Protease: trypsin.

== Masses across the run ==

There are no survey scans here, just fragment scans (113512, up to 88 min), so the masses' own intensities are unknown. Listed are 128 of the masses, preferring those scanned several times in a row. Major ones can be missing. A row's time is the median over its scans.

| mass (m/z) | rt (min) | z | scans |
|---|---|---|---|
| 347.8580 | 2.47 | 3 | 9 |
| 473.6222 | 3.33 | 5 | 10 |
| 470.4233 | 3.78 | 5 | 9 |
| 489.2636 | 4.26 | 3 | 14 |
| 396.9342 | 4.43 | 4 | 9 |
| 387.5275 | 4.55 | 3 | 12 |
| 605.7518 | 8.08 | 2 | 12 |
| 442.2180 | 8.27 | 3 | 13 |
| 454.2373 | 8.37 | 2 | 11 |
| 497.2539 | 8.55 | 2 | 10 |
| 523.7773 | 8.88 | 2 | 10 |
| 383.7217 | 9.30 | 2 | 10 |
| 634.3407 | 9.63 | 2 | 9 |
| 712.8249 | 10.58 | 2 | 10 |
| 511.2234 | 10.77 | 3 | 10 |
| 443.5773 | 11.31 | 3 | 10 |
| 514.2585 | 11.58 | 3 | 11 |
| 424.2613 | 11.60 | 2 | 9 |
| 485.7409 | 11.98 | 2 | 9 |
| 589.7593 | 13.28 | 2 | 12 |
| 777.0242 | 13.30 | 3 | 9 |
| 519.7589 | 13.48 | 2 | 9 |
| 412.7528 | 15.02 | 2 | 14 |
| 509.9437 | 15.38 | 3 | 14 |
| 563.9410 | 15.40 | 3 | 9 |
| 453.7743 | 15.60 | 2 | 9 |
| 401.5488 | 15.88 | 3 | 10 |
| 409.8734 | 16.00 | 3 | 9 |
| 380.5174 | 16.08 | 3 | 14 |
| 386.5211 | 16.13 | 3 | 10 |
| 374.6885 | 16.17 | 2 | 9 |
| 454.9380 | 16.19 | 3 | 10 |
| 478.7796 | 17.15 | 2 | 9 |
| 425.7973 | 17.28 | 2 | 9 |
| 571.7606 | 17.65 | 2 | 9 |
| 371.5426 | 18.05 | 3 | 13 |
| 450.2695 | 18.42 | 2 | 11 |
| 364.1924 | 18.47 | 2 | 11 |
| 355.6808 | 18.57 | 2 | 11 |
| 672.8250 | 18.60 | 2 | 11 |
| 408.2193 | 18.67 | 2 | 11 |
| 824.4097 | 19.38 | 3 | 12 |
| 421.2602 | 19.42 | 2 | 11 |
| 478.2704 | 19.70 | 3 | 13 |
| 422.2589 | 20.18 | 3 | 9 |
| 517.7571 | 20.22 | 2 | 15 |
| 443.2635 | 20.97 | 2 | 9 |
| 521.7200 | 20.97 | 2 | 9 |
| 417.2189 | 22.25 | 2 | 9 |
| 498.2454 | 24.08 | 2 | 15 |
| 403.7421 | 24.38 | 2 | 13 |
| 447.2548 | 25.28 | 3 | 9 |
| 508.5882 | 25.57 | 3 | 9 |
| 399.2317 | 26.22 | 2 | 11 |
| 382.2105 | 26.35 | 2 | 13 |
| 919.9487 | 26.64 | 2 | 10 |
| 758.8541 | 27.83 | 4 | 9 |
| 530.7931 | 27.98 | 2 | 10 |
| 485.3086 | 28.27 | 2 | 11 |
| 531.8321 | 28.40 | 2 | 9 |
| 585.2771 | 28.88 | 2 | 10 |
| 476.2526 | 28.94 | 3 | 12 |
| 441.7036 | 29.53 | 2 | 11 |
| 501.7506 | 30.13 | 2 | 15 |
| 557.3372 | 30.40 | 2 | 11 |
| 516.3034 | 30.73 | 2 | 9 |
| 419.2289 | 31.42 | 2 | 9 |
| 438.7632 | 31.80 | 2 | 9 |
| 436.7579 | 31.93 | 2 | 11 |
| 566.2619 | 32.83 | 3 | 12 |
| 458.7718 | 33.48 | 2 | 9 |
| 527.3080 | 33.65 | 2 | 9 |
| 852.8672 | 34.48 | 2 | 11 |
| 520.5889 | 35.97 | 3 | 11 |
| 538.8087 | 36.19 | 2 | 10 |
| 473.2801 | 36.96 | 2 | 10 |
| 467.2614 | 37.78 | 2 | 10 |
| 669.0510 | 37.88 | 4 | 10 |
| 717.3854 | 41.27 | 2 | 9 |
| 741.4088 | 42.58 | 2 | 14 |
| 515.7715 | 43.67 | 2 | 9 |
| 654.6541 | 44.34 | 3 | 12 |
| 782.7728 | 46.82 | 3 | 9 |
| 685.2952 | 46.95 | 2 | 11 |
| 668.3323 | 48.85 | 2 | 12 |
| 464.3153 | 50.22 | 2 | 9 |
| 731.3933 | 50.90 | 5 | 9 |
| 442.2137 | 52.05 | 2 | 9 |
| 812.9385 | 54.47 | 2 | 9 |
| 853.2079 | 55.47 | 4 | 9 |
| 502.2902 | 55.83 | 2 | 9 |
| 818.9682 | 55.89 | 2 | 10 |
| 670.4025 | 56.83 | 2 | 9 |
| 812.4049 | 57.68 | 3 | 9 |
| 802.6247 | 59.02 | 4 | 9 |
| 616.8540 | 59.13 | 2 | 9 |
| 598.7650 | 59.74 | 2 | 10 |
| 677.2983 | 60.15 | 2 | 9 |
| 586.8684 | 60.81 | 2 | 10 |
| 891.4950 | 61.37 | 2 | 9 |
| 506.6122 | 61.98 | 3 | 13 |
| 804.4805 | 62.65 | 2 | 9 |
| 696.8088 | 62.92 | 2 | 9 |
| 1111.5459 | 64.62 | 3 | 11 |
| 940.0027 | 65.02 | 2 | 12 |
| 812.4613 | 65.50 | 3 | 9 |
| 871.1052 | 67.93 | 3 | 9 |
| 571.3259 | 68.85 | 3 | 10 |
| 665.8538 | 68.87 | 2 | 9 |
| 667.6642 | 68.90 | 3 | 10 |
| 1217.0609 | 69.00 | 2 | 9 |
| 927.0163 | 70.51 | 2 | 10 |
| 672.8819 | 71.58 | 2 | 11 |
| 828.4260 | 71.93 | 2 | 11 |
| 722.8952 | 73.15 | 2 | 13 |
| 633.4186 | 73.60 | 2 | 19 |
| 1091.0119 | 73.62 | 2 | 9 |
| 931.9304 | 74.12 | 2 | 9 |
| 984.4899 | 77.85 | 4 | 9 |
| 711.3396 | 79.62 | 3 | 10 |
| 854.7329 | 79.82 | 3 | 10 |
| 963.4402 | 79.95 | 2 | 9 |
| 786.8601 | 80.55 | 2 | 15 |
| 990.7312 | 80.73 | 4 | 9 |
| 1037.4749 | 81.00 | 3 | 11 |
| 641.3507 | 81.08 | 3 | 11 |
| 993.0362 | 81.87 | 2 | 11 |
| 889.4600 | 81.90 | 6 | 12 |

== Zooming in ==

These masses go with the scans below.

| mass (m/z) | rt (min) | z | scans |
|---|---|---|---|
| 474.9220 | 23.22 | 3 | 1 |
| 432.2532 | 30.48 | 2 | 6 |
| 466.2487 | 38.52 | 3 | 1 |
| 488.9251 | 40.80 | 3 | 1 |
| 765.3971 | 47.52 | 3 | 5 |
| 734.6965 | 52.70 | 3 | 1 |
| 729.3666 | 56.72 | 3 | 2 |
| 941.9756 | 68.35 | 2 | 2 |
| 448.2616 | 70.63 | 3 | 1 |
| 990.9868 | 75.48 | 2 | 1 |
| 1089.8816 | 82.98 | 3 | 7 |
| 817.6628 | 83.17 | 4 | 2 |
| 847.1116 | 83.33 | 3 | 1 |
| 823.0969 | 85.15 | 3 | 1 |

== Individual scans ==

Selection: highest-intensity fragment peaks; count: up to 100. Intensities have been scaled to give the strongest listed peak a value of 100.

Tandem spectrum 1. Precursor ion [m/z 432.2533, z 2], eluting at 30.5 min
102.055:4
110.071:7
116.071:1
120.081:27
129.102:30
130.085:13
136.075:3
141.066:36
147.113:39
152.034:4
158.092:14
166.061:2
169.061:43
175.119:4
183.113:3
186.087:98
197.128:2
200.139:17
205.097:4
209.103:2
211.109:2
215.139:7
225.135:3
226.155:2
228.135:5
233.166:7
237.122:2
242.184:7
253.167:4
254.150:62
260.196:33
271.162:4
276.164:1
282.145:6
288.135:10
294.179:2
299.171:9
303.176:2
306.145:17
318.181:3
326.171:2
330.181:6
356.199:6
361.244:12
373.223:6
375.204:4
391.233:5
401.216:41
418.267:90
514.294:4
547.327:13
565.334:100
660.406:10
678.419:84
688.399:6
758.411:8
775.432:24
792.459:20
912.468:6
Putative peptide: ANLFGTLK (prob. 99%)
Peaks accounted for:
m/z 120.081: imm F
m/z 129.102: y1-18
m/z 130.085: y1-17
m/z 147.113: y1
m/z 158.092: a2
m/z 169.061: b2-17
m/z 186.087: b2
m/z 197.128: int. TL-18
m/z 200.139: int. NL-28
m/z 205.097: int. FG
m/z 215.139: int. TL
m/z 228.135: int. NL
m/z 242.184: y2-18
m/z 260.196: y2
m/z 282.145: b3-17
m/z 288.135: int. FGT-18
m/z 299.171: b3
m/z 306.145: int. FGT
m/z 318.181: int. LFG
m/z 361.244: y3
m/z 375.204: int. NLF
m/z 418.267: y4
m/z 547.327: y5-18
m/z 565.334: y5
m/z 660.406: y6-18
m/z 678.419: y6
m/z 775.432: y7-17
m/z 792.459: y7

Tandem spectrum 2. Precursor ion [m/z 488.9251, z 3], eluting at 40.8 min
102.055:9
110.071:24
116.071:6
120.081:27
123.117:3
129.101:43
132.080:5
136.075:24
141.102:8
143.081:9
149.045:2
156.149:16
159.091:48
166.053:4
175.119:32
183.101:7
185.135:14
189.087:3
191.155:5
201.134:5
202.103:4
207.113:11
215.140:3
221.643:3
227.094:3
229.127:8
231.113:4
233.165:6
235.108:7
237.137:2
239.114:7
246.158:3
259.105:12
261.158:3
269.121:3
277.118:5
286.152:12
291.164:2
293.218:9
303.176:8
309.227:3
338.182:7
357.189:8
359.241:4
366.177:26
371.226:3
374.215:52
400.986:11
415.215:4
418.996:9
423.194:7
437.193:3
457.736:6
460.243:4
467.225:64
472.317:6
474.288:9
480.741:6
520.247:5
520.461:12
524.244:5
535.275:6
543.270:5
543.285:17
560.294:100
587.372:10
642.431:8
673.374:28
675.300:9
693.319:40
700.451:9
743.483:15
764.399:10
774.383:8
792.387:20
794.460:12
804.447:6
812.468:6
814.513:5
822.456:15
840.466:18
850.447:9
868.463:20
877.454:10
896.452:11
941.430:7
Putative peptide: (+42.01)-SVHTPEVLWAQR (prob. 99%)
Peaks accounted for:
m/z 102.055: a1
m/z 110.071: imm H
m/z 159.091: imm W
m/z 175.119: y1
m/z 237.137: int. VH
m/z 239.114: int. HT
m/z 286.152: y2-17
m/z 303.176: y2
m/z 338.182: a3
m/z 357.189: y3-17
m/z 366.177: b3
m/z 374.215: y3
m/z 467.225: b4
m/z 543.270: y4-17
m/z 560.294: y4
m/z 673.374: y5
m/z 693.319: b6
m/z 774.383: b7-18
m/z 792.387: b7

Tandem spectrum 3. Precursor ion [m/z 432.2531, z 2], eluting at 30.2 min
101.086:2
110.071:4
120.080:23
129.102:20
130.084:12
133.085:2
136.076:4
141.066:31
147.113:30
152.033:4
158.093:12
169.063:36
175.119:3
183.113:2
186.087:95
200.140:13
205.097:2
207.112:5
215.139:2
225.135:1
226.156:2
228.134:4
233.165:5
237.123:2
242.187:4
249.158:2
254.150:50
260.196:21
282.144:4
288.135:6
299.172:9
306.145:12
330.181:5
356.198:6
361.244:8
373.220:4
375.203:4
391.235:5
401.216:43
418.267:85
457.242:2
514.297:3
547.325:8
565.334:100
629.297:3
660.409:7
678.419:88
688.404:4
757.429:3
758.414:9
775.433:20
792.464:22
The same precursor as scan 1 and at about the same time. Recurring here: that scan's b3, y1, y2, y3, y4, y5, y6 and y7.
Putative peptide: ANLFGTLK (prob. 99%)
Peaks accounted for:
m/z 120.080: imm F
m/z 129.102: y1-18
m/z 147.113: y1
m/z 158.093: a2
m/z 169.063: b2-17
m/z 186.087: b2
m/z 200.140: int. NL-28
m/z 205.097: int. FG
m/z 215.139: int. TL
m/z 228.134: int. NL
m/z 242.187: y2-18
m/z 260.196: y2
m/z 282.144: b3-17
m/z 288.135: int. FGT-18
m/z 299.172: b3
m/z 306.145: int. FGT
m/z 361.244: y3
m/z 375.203: int. NLF
m/z 418.267: y4
m/z 547.325: y5-18
m/z 565.334: y5
m/z 660.409: y6-18
m/z 678.419: y6
m/z 775.433: y7-17
m/z 792.464: y7

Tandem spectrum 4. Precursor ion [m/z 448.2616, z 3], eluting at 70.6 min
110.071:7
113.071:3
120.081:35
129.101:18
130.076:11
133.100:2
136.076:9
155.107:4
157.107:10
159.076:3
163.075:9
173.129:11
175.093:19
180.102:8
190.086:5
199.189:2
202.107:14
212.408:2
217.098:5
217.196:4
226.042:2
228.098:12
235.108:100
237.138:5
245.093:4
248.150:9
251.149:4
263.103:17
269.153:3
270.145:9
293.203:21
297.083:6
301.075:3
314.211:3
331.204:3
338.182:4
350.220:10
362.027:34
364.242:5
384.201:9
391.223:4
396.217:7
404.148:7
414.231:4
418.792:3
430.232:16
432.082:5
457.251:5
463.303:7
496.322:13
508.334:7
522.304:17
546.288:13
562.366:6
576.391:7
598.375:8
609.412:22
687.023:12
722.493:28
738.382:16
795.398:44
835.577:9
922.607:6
Putative peptide: DFASSLLLHVLK (prob. 99%)
Peaks accounted for:
m/z 110.071: imm H
m/z 120.081: imm F
m/z 235.108: a2
m/z 245.093: b2-18
m/z 263.103: b2
m/z 350.220: int. LHV
m/z 463.303: int. LLHV
m/z 496.322: y4
m/z 609.412: y5
m/z 722.493: y6
m/z 835.577: y7
m/z 922.607: y8

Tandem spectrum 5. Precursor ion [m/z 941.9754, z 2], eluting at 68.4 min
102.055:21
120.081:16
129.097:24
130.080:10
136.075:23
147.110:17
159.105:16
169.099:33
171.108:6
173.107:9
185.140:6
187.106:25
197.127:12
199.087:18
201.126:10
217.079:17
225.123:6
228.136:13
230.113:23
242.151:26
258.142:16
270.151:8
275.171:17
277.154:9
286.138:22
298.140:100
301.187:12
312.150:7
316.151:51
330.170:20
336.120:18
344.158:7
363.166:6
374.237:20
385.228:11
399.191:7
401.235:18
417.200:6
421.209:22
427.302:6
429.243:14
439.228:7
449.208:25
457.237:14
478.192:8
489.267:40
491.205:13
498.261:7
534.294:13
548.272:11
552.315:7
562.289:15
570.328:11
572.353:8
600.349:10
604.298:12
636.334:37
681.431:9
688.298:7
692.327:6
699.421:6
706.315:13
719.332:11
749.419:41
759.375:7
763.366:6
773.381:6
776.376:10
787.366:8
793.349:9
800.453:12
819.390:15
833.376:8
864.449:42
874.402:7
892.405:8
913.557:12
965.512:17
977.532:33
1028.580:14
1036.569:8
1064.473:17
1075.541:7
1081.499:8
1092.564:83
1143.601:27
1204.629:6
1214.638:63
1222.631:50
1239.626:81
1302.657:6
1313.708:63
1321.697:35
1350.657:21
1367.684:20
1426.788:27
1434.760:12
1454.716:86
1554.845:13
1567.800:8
Putative peptide: VSEISQFDLDLFDVQK (prob. 99%)
Peaks accounted for:
m/z 102.055: imm E
m/z 120.081: imm F
m/z 169.099: b2-18
m/z 187.106: b2
m/z 201.126: int. IS
m/z 228.136: int. VQ
m/z 258.142: y2-17
m/z 275.171: y2
m/z 298.140: b3-18
m/z 316.151: b3
m/z 363.166: int. SQF
m/z 374.237: y3
m/z 417.200: int. SEIS
m/z 478.192: int. SQFD
m/z 489.267: y4
m/z 498.261: b5-18
m/z 636.334: y5
m/z 749.419: y6
m/z 773.381: b7-18
m/z 864.449: y7
m/z 977.532: y8
m/z 1075.541: y9-17
m/z 1092.564: y9
m/z 1239.626: y10
m/z 1350.657: y11-17
m/z 1367.684: y11
m/z 1454.716: y12
m/z 1567.800: y13
Likely also present: TAGVQIVADDLTVTNPLR, charge 2, m/z 942.02; its peaks: b3 230.113, b6 570.328, y5 600.349, y9 1028.580, y10 1143.601, y11 1214.638, y12 1313.708, y13 1426.788, y14 1554.845

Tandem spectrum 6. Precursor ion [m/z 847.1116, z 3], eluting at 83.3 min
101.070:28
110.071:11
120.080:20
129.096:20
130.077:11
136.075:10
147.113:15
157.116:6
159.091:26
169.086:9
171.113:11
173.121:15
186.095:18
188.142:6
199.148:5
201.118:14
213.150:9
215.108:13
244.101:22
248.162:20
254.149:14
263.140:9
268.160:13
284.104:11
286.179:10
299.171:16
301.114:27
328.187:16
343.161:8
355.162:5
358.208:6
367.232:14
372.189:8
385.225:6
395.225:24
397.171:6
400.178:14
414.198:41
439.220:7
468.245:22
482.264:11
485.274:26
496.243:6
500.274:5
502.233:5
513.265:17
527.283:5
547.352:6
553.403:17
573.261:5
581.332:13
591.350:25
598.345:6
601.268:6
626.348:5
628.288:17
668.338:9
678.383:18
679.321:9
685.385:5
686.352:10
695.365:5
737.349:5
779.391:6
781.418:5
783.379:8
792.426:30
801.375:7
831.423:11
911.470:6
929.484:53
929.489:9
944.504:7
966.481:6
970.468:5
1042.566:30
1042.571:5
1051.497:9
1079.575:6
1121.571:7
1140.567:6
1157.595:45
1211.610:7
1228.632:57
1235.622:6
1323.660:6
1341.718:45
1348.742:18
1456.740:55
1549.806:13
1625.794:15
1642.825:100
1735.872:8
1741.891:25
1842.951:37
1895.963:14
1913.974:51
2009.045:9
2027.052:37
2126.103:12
Putative peptide: LGQDVLATVWDLADIHNSPVFTK (prob. 99%)
Peaks accounted for:
m/z 101.070: imm Q
m/z 110.071: imm H
m/z 120.080: imm F
m/z 147.113: y1
m/z 159.091: imm W
m/z 171.113: b2
m/z 248.162: y2
m/z 299.171: b3
m/z 301.114: int. GQD
m/z 328.187: int. DVL
m/z 343.161: int. QDV
m/z 395.225: y3
m/z 397.171: b4-17
m/z 414.198: b4
m/z 485.274: a5
m/z 496.243: b5-17
m/z 502.233: int. TVWD
m/z 513.265: b5
m/z 591.350: y5
m/z 626.348: b6
m/z 678.383: y6
m/z 792.426: y7
m/z 911.470: y8-18
m/z 929.484: y8
m/z 966.481: b18-17^2+
m/z 1042.566: y9
m/z 1140.567: y10-17
m/z 1157.595: y10
m/z 1211.610: y11-17
m/z 1228.632: y11
m/z 1341.718: y12
m/z 1456.740: y13
m/z 1625.794: y14-17
m/z 1642.825: y14
m/z 1741.891: y15
m/z 1842.951: y16
m/z 1895.963: y17-18
m/z 1913.974: y17
m/z 2009.045: y18-18
m/z 2027.052: y18

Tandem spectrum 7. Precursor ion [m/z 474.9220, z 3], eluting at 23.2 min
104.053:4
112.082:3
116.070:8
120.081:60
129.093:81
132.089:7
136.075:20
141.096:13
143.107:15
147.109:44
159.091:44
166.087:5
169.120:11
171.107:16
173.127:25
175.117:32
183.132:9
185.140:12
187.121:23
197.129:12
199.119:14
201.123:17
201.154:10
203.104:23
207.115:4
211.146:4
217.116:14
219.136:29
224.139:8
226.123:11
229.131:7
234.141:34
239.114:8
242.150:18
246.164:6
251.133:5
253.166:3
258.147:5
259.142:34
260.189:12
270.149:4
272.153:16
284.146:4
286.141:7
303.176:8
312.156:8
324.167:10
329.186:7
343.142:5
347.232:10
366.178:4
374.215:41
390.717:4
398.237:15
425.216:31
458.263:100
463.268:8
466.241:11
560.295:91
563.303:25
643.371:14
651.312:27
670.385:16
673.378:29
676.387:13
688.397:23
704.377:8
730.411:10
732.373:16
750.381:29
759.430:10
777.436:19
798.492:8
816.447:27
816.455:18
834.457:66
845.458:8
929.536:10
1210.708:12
Against scan 2, the neutral mass is about 42.01 Da lighter. The peaks in common include scan 2's y1, y2, y3, y4 and y5. Shifted by that mass: that scan's b3 to 324.167, b4 to 425.216, b6 to 651.312, b7 to 750.381.
Putative peptide: SVHTPEVLWAQR (prob. 99%)
Peaks accounted for:
m/z 159.091: imm W
m/z 175.117: y1
m/z 303.176: y2
m/z 324.167: b3
m/z 374.215: y3
m/z 425.216: b4
m/z 560.295: y4
m/z 651.312: b6
m/z 673.378: y5
m/z 732.373: b7-18
m/z 750.381: b7
m/z 845.458: b8-18

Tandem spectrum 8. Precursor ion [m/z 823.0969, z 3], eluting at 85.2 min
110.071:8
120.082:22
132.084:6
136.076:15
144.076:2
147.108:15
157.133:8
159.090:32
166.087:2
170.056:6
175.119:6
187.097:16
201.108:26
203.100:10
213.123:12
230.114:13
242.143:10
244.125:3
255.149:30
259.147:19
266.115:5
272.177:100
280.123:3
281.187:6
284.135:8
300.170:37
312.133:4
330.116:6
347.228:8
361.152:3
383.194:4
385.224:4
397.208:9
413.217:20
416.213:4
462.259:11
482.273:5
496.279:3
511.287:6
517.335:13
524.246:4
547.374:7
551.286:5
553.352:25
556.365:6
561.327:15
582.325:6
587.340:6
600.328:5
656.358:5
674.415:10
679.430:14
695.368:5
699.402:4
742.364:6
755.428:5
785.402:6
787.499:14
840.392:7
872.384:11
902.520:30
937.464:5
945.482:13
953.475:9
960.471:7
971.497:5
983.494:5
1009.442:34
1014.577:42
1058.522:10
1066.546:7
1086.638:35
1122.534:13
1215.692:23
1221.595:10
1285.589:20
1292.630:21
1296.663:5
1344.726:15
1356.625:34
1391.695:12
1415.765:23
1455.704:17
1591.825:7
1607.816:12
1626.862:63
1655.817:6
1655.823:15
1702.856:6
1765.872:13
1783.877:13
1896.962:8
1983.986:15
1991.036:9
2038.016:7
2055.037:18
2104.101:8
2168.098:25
Putative peptide: WILASLQSLVAYIHQEM(+15.99)ASYK (prob. 99%)
Peaks accounted for:
m/z 110.071: imm H
m/z 136.076: imm Y
m/z 159.090: imm W
m/z 272.177: a2
m/z 300.170: b2
m/z 397.208: y3
m/z 416.213: int. SLQS
m/z 551.286: y5-64
m/z 872.384: y7
m/z 983.494: y17-18^2+
m/z 1009.442: y8
m/z 1058.522: y9-64
m/z 1122.534: y9
m/z 1221.595: y10-64
m/z 1285.589: y10
m/z 1292.630: y11-64
m/z 1356.625: y11
m/z 1391.695: y12-64
m/z 1455.704: y12
m/z 1655.817: y14
m/z 1765.872: y15-18
m/z 1783.877: y15
m/z 1896.962: y16
m/z 1983.986: y17
m/z 1991.036: y18-64
m/z 2038.016: y18-17
m/z 2055.037: y18
m/z 2104.101: y19-64
m/z 2168.098: y19

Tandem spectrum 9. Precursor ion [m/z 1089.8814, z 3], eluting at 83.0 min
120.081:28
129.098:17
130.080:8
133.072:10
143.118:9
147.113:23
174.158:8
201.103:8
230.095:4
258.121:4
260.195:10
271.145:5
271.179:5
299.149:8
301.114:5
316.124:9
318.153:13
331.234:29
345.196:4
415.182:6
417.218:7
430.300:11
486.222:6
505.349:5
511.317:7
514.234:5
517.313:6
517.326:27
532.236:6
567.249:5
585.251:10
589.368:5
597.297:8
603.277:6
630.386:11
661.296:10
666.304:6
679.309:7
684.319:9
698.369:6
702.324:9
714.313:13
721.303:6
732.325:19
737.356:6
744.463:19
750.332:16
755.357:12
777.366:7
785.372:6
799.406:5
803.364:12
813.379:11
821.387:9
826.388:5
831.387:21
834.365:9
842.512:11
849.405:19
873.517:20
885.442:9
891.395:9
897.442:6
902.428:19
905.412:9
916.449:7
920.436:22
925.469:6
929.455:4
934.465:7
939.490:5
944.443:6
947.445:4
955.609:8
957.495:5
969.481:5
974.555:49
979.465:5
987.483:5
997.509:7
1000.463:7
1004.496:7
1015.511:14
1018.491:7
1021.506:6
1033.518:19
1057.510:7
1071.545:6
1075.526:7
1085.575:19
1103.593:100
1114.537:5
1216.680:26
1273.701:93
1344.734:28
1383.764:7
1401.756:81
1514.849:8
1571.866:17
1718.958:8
Putative peptide: FSTVDEAVALANDSEFGLGAGIETENISVALK (prob. 50%); or FSTVDEAVALANDSEFGLGAGIETENLSVALK (prob. 50%)
The I/L forms fit the peaks equally well.
Peaks accounted for (first sequence):
m/z 120.081: imm F
m/z 147.113: y1
m/z 260.195: y2
m/z 301.114: int. AND
m/z 331.234: y3
m/z 415.182: int. VDEA
m/z 417.218: b4-18
m/z 430.300: y4
m/z 517.326: y5
m/z 532.236: b5-18
m/z 732.325: b7-18
m/z 744.463: y7
m/z 750.332: b7
m/z 831.387: b8-18
m/z 849.405: b8
m/z 873.517: y8
m/z 902.428: b9-18
m/z 920.436: b9
m/z 974.555: y9
m/z 1015.511: b10-18
m/z 1033.518: b10
m/z 1085.575: y10-18
m/z 1103.593: y10
m/z 1216.680: y11
m/z 1273.701: y12
m/z 1344.734: y13
m/z 1383.764: y14-18
m/z 1401.756: y14
m/z 1514.849: y15
m/z 1571.866: y16
m/z 1718.958: y17

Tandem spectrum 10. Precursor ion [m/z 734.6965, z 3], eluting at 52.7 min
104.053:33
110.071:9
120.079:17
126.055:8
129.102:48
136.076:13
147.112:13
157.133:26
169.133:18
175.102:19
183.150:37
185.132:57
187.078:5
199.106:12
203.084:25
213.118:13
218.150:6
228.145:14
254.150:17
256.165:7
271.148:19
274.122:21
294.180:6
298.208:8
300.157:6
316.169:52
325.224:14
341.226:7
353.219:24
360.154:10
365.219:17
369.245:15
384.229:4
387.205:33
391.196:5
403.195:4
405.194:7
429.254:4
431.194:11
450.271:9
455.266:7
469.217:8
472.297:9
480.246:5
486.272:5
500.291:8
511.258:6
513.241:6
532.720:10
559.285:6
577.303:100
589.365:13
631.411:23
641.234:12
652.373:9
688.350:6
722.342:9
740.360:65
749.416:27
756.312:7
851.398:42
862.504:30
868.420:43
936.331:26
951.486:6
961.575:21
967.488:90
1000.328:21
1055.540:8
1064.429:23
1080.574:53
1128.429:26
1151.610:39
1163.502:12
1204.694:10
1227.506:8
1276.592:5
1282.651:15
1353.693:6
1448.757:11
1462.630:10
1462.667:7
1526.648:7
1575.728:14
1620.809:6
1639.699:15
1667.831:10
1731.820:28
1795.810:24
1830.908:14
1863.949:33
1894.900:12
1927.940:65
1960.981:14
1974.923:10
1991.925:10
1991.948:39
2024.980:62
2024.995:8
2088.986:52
Putative peptide: IPPVGVIGELVKDEDGDM(+15.99)M(+15.99)R (prob. 90%); or LPPVGVIGELVKDEDGDM(+15.99)M(+15.99)R (prob. 5%)
The I/L forms fit the peaks equally well.
Peaks accounted for (first sequence):
m/z 104.053: imm M
m/z 183.150: a2
m/z 405.194: y3-64
m/z 641.234: y5
m/z 862.504: b9
m/z 936.331: y8-64
m/z 1000.328: y8
m/z 1064.429: y9-64
m/z 1128.429: y9
m/z 1163.502: y10-64
m/z 1227.506: y10
m/z 1276.592: y11-64
m/z 1526.648: y13
m/z 1575.728: y14-64
m/z 1639.699: y14
m/z 1731.820: y16-64
m/z 1795.810: y16
m/z 1894.900: y17
m/z 1927.940: y18-64
m/z 1974.923: y18-17
m/z 1991.948: y18
m/z 2024.995: y19-64
m/z 2088.986: y19

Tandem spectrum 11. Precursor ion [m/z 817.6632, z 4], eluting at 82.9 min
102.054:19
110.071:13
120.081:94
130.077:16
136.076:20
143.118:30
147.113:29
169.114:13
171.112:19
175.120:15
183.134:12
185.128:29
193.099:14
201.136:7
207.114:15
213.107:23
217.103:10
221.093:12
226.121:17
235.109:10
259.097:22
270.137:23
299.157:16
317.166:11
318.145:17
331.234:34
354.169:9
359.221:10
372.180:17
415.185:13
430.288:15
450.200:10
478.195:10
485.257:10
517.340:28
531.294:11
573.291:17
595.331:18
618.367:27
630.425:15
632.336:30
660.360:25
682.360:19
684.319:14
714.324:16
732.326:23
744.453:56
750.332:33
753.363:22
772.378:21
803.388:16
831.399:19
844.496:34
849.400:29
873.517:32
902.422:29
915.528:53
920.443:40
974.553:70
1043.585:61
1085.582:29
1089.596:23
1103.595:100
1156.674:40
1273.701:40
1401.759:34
Putative peptide: FSTVDEAVALANDSEFGLGAGIETENISVALK (prob. 45%); or FSTVDEAVALANDSEFGLGAGIETENLSVALK (prob. 45%)
The I/L forms fit the peaks equally well.
Peaks accounted for (first sequence):
m/z 102.054: imm E
m/z 120.081: imm F
m/z 143.118: int. AV-28
m/z 147.113: y1
m/z 171.112: int. AV
m/z 185.128: int. AL
m/z 207.114: a2
m/z 235.109: b2
m/z 318.145: b3-18
m/z 331.234: y3
m/z 415.185: int. VDEA
m/z 517.340: y5
m/z 630.425: y6
m/z 732.326: b7-18
m/z 750.332: b7
m/z 849.400: b8
m/z 902.422: b9-18
m/z 920.443: b9
m/z 974.553: y9
m/z 1085.582: y10-18
m/z 1103.595: y10
m/z 1273.701: y12
m/z 1401.759: y14
Likely also present: DGTGFLQAVLTGDLAR, charge 2, m/z 817.43; its peaks: y1 175.120, b5 478.195, y6 632.336, y9 915.528, y10 1043.585, y11 1156.674

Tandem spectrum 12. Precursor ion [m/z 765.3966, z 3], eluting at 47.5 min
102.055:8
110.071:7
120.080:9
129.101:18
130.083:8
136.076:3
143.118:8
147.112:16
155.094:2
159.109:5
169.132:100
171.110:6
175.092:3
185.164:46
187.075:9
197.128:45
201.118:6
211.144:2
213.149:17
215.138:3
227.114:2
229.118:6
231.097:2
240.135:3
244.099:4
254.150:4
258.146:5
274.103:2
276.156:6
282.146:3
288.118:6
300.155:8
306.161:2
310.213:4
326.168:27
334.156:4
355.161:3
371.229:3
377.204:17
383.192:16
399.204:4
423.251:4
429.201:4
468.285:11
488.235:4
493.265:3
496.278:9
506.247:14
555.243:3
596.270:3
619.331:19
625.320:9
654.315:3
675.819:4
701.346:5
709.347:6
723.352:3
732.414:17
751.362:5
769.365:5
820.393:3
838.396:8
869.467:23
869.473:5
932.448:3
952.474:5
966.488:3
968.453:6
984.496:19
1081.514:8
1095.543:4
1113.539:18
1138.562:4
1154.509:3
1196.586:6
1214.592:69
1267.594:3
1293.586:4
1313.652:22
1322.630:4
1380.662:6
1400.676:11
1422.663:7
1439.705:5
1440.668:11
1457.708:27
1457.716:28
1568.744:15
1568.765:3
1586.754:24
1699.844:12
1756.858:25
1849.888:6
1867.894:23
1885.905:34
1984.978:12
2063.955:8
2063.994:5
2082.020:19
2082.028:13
Putative peptide: VLPVEGLEGSVTEDHLLETEK (prob. 99%)
Peaks accounted for:
m/z 102.055: imm E
m/z 110.071: imm H
m/z 129.101: y1-18
m/z 147.112: y1
m/z 169.132: int. PV-28
m/z 185.164: a2
m/z 197.128: int. PV
m/z 211.144: int. LP
m/z 229.118: int. VE
m/z 231.097: int. TE
m/z 258.146: y2-18
m/z 274.103: int. EGS
m/z 276.156: y2
m/z 282.146: int. EGL-18
m/z 300.155: int. EGL
m/z 310.213: b3
m/z 377.204: y3
m/z 383.192: int. PVEG
m/z 429.201: int. EGLE
m/z 488.235: y4-18
m/z 496.278: int. PVEGL
m/z 506.247: y4
m/z 619.331: y5
m/z 625.320: int. PVEGLE
m/z 732.414: y6
m/z 869.473: y7
m/z 966.488: y8-18
m/z 984.496: y8
m/z 1095.543: y9-18
m/z 1113.539: y9
m/z 1196.586: y10-18
m/z 1214.592: y10
m/z 1313.652: y11
m/z 1400.676: y12
m/z 1439.705: y13-18
m/z 1457.708: y13
m/z 1568.744: y14-18
m/z 1586.754: y14
m/z 1699.844: y15
m/z 1756.858: y16
m/z 1867.894: y17-18
m/z 1885.905: y17
m/z 1984.978: y18
m/z 2063.994: y19-18
m/z 2082.028: y19

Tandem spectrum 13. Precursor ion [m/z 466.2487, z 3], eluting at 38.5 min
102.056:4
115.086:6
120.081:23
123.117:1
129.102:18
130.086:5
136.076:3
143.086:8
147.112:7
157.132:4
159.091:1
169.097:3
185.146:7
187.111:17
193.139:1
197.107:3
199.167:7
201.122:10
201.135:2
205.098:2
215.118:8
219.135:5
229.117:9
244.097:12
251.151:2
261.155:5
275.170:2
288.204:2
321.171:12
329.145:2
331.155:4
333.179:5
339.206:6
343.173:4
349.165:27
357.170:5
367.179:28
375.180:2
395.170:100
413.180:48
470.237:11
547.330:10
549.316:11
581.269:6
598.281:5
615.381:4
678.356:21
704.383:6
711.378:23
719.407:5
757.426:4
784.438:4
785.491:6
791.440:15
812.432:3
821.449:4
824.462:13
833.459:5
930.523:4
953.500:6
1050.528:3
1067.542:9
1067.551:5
Putative peptide: LDVNEILQHADK with an M+2 precursor (prob. 99%)
Peaks accounted for:
m/z 102.056: imm E
m/z 129.102: y1-18
m/z 130.086: y1-17
m/z 147.112: y1
m/z 201.122: a2
m/z 229.117: b2
m/z 333.179: y3
m/z 470.237: y4
m/z 581.269: y5-17
m/z 711.378: y6
m/z 824.462: y7
m/z 953.500: y8
m/z 1050.528: y9-17
m/z 1067.551: y9

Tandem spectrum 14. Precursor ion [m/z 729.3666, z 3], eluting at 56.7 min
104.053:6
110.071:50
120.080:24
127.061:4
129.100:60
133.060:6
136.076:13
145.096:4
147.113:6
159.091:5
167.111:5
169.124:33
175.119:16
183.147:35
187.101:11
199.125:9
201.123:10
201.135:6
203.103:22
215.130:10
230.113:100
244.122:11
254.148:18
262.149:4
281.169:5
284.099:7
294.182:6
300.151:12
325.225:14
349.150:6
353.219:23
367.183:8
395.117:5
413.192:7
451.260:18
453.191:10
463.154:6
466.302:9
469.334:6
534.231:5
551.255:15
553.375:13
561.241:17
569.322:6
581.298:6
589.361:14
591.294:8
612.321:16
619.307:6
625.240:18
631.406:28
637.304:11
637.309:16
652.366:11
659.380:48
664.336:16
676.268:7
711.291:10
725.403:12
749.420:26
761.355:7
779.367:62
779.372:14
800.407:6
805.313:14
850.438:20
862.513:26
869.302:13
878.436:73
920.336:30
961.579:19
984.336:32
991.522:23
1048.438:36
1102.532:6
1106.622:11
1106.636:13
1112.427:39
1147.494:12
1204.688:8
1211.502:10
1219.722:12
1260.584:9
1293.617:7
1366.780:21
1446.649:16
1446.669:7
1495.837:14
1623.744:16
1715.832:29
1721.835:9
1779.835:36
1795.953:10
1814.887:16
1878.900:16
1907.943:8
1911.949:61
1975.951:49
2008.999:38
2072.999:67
Putative peptide: IPPVGVIGELVKDEDGDM(+15.99)MR (prob. 50%); or IPPVGVIGELVKDEDGDMM(+15.99)R (prob. 45%)
Positional isomers that this scan does not fully resolve.
Peaks accounted for (first sequence):
m/z 104.053: imm M
m/z 175.119: y1
m/z 183.147: a2
m/z 254.148: int. PVG
m/z 294.182: int. PPV
m/z 353.219: int. PVGV
m/z 453.191: y3
m/z 466.302: int. PVGVI
m/z 561.241: y5-64
m/z 625.240: y5
m/z 659.380: b13^2+
m/z 676.268: y6-64
m/z 805.313: y7-64
m/z 862.513: b9
m/z 869.302: y7
m/z 920.336: y8-64
m/z 984.336: y8
m/z 1048.438: y9-64
m/z 1112.427: y9
m/z 1211.502: y10
m/z 1260.584: y11-64
m/z 1446.649: y13-64
m/z 1623.744: y14
m/z 1715.832: y16-64
m/z 1779.835: y16
m/z 1814.887: y17-64
m/z 1878.900: y17
m/z 1911.949: y18-64
m/z 1975.951: y18
m/z 2008.999: y19-64
m/z 2072.999: y19

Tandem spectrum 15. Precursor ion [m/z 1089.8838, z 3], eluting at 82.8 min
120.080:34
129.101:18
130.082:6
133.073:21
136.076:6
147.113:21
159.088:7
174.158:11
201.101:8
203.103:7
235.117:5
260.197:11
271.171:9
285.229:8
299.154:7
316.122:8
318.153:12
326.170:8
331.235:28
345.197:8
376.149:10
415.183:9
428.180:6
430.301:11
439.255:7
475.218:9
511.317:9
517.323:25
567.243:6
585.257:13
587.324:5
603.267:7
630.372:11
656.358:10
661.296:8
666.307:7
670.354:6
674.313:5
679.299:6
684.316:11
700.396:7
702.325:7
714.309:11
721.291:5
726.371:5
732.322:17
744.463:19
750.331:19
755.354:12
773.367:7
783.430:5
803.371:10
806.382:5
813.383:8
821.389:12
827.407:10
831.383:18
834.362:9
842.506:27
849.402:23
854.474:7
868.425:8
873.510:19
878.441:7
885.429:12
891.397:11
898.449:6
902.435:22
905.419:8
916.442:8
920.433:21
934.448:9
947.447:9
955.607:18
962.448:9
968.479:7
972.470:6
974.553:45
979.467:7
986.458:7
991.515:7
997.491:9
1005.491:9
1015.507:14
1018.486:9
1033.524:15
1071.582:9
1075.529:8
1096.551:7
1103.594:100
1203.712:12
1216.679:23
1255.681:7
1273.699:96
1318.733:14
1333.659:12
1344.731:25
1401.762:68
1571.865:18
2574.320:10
Putative peptide: FSTVDEAVALANDSEFGLGAGIETENISVALK (prob. 50%); or FSTVDEAVALANDSEFGLGAGIETENLSVALK (prob. 50%)
The I/L forms fit the peaks equally well.
Peaks accounted for (first sequence):
m/z 120.080: imm F
m/z 129.101: y1-18
m/z 147.113: y1
m/z 260.197: y2
m/z 331.235: y3
m/z 415.183: int. VDEA
m/z 430.301: y4
m/z 679.299: b6
m/z 732.322: b7-18
m/z 744.463: y7
m/z 750.331: b7
m/z 831.383: b8-18
m/z 849.402: b8
m/z 873.510: y8
m/z 902.435: b9-18
m/z 920.433: b9
m/z 974.553: y9
m/z 1015.507: b10-18
m/z 1033.524: b10
m/z 1103.594: y10
m/z 1216.679: y11
m/z 1255.681: y12-18
m/z 1273.699: y12
m/z 1344.731: y13
m/z 1401.762: y14
m/z 1571.865: y16

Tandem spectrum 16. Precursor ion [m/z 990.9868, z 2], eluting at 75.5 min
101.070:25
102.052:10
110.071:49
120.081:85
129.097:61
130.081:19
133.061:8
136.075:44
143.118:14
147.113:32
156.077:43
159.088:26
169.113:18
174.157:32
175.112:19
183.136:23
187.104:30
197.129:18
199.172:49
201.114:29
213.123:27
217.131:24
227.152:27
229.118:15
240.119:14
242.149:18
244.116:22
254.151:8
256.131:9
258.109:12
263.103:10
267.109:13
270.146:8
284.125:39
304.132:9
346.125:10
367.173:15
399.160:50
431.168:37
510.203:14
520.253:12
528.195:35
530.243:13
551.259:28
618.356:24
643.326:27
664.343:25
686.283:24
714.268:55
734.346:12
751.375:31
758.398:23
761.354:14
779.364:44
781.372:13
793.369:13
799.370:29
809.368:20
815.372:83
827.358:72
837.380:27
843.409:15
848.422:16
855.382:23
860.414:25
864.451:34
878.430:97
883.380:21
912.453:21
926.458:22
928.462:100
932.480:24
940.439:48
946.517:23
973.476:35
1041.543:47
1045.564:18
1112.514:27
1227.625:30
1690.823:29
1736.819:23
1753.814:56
Putative peptide: LIPGEDEWILGDLVM(+15.99)QH (prob. 99%)
Peaks accounted for:
m/z 101.070: imm Q
m/z 110.071: imm H
m/z 156.077: y1
m/z 267.109: y2-17
m/z 284.125: int. PGE
m/z 367.173: y3-64
m/z 431.168: y3
m/z 528.195: int. PGEDE
m/z 530.243: y4
m/z 643.326: y5
m/z 751.375: y7-64
m/z 815.372: y7
m/z 912.453: a8
m/z 928.462: y8
m/z 940.439: b8
m/z 1041.543: y9
m/z 1227.625: y10
m/z 1690.823: y15-64
m/z 1736.819: y15-18

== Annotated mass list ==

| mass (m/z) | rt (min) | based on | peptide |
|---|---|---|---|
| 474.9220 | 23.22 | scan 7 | SVHTPEVLWAQR |
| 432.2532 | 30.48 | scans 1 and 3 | ANLFGTLK |
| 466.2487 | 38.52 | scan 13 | LDVNEILQHADK with an M+2 precursor |
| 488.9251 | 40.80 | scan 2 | (+42.01)-SVHTPEVLWAQR |
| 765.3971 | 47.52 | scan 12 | VLPVEGLEGSVTEDHLLETEK |
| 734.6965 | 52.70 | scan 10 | IPPVGVIGELVKDEDGDM(+15.99)M(+15.99)R |
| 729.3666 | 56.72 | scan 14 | IPPVGVIGELVKDEDGDM(+15.99)MR (site uncertain) |
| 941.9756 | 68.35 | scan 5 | VSEISQFDLDLFDVQK |
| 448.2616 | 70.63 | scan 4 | DFASSLLLHVLK |
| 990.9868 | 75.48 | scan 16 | LIPGEDEWILGDLVM(+15.99)QH |
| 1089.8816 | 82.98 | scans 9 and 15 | FSTVDEAVALANDSEFGLGAGIETENISVALK (I or L uncertain) |
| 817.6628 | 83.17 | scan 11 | FSTVDEAVALANDSEFGLGAGIETENISVALK (I or L uncertain) |
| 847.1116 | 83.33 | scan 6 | LGQDVLATVWDLADIHNSPVFTK |
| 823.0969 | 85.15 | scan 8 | WILASLQSLVAYIHQEM(+15.99)ASYK |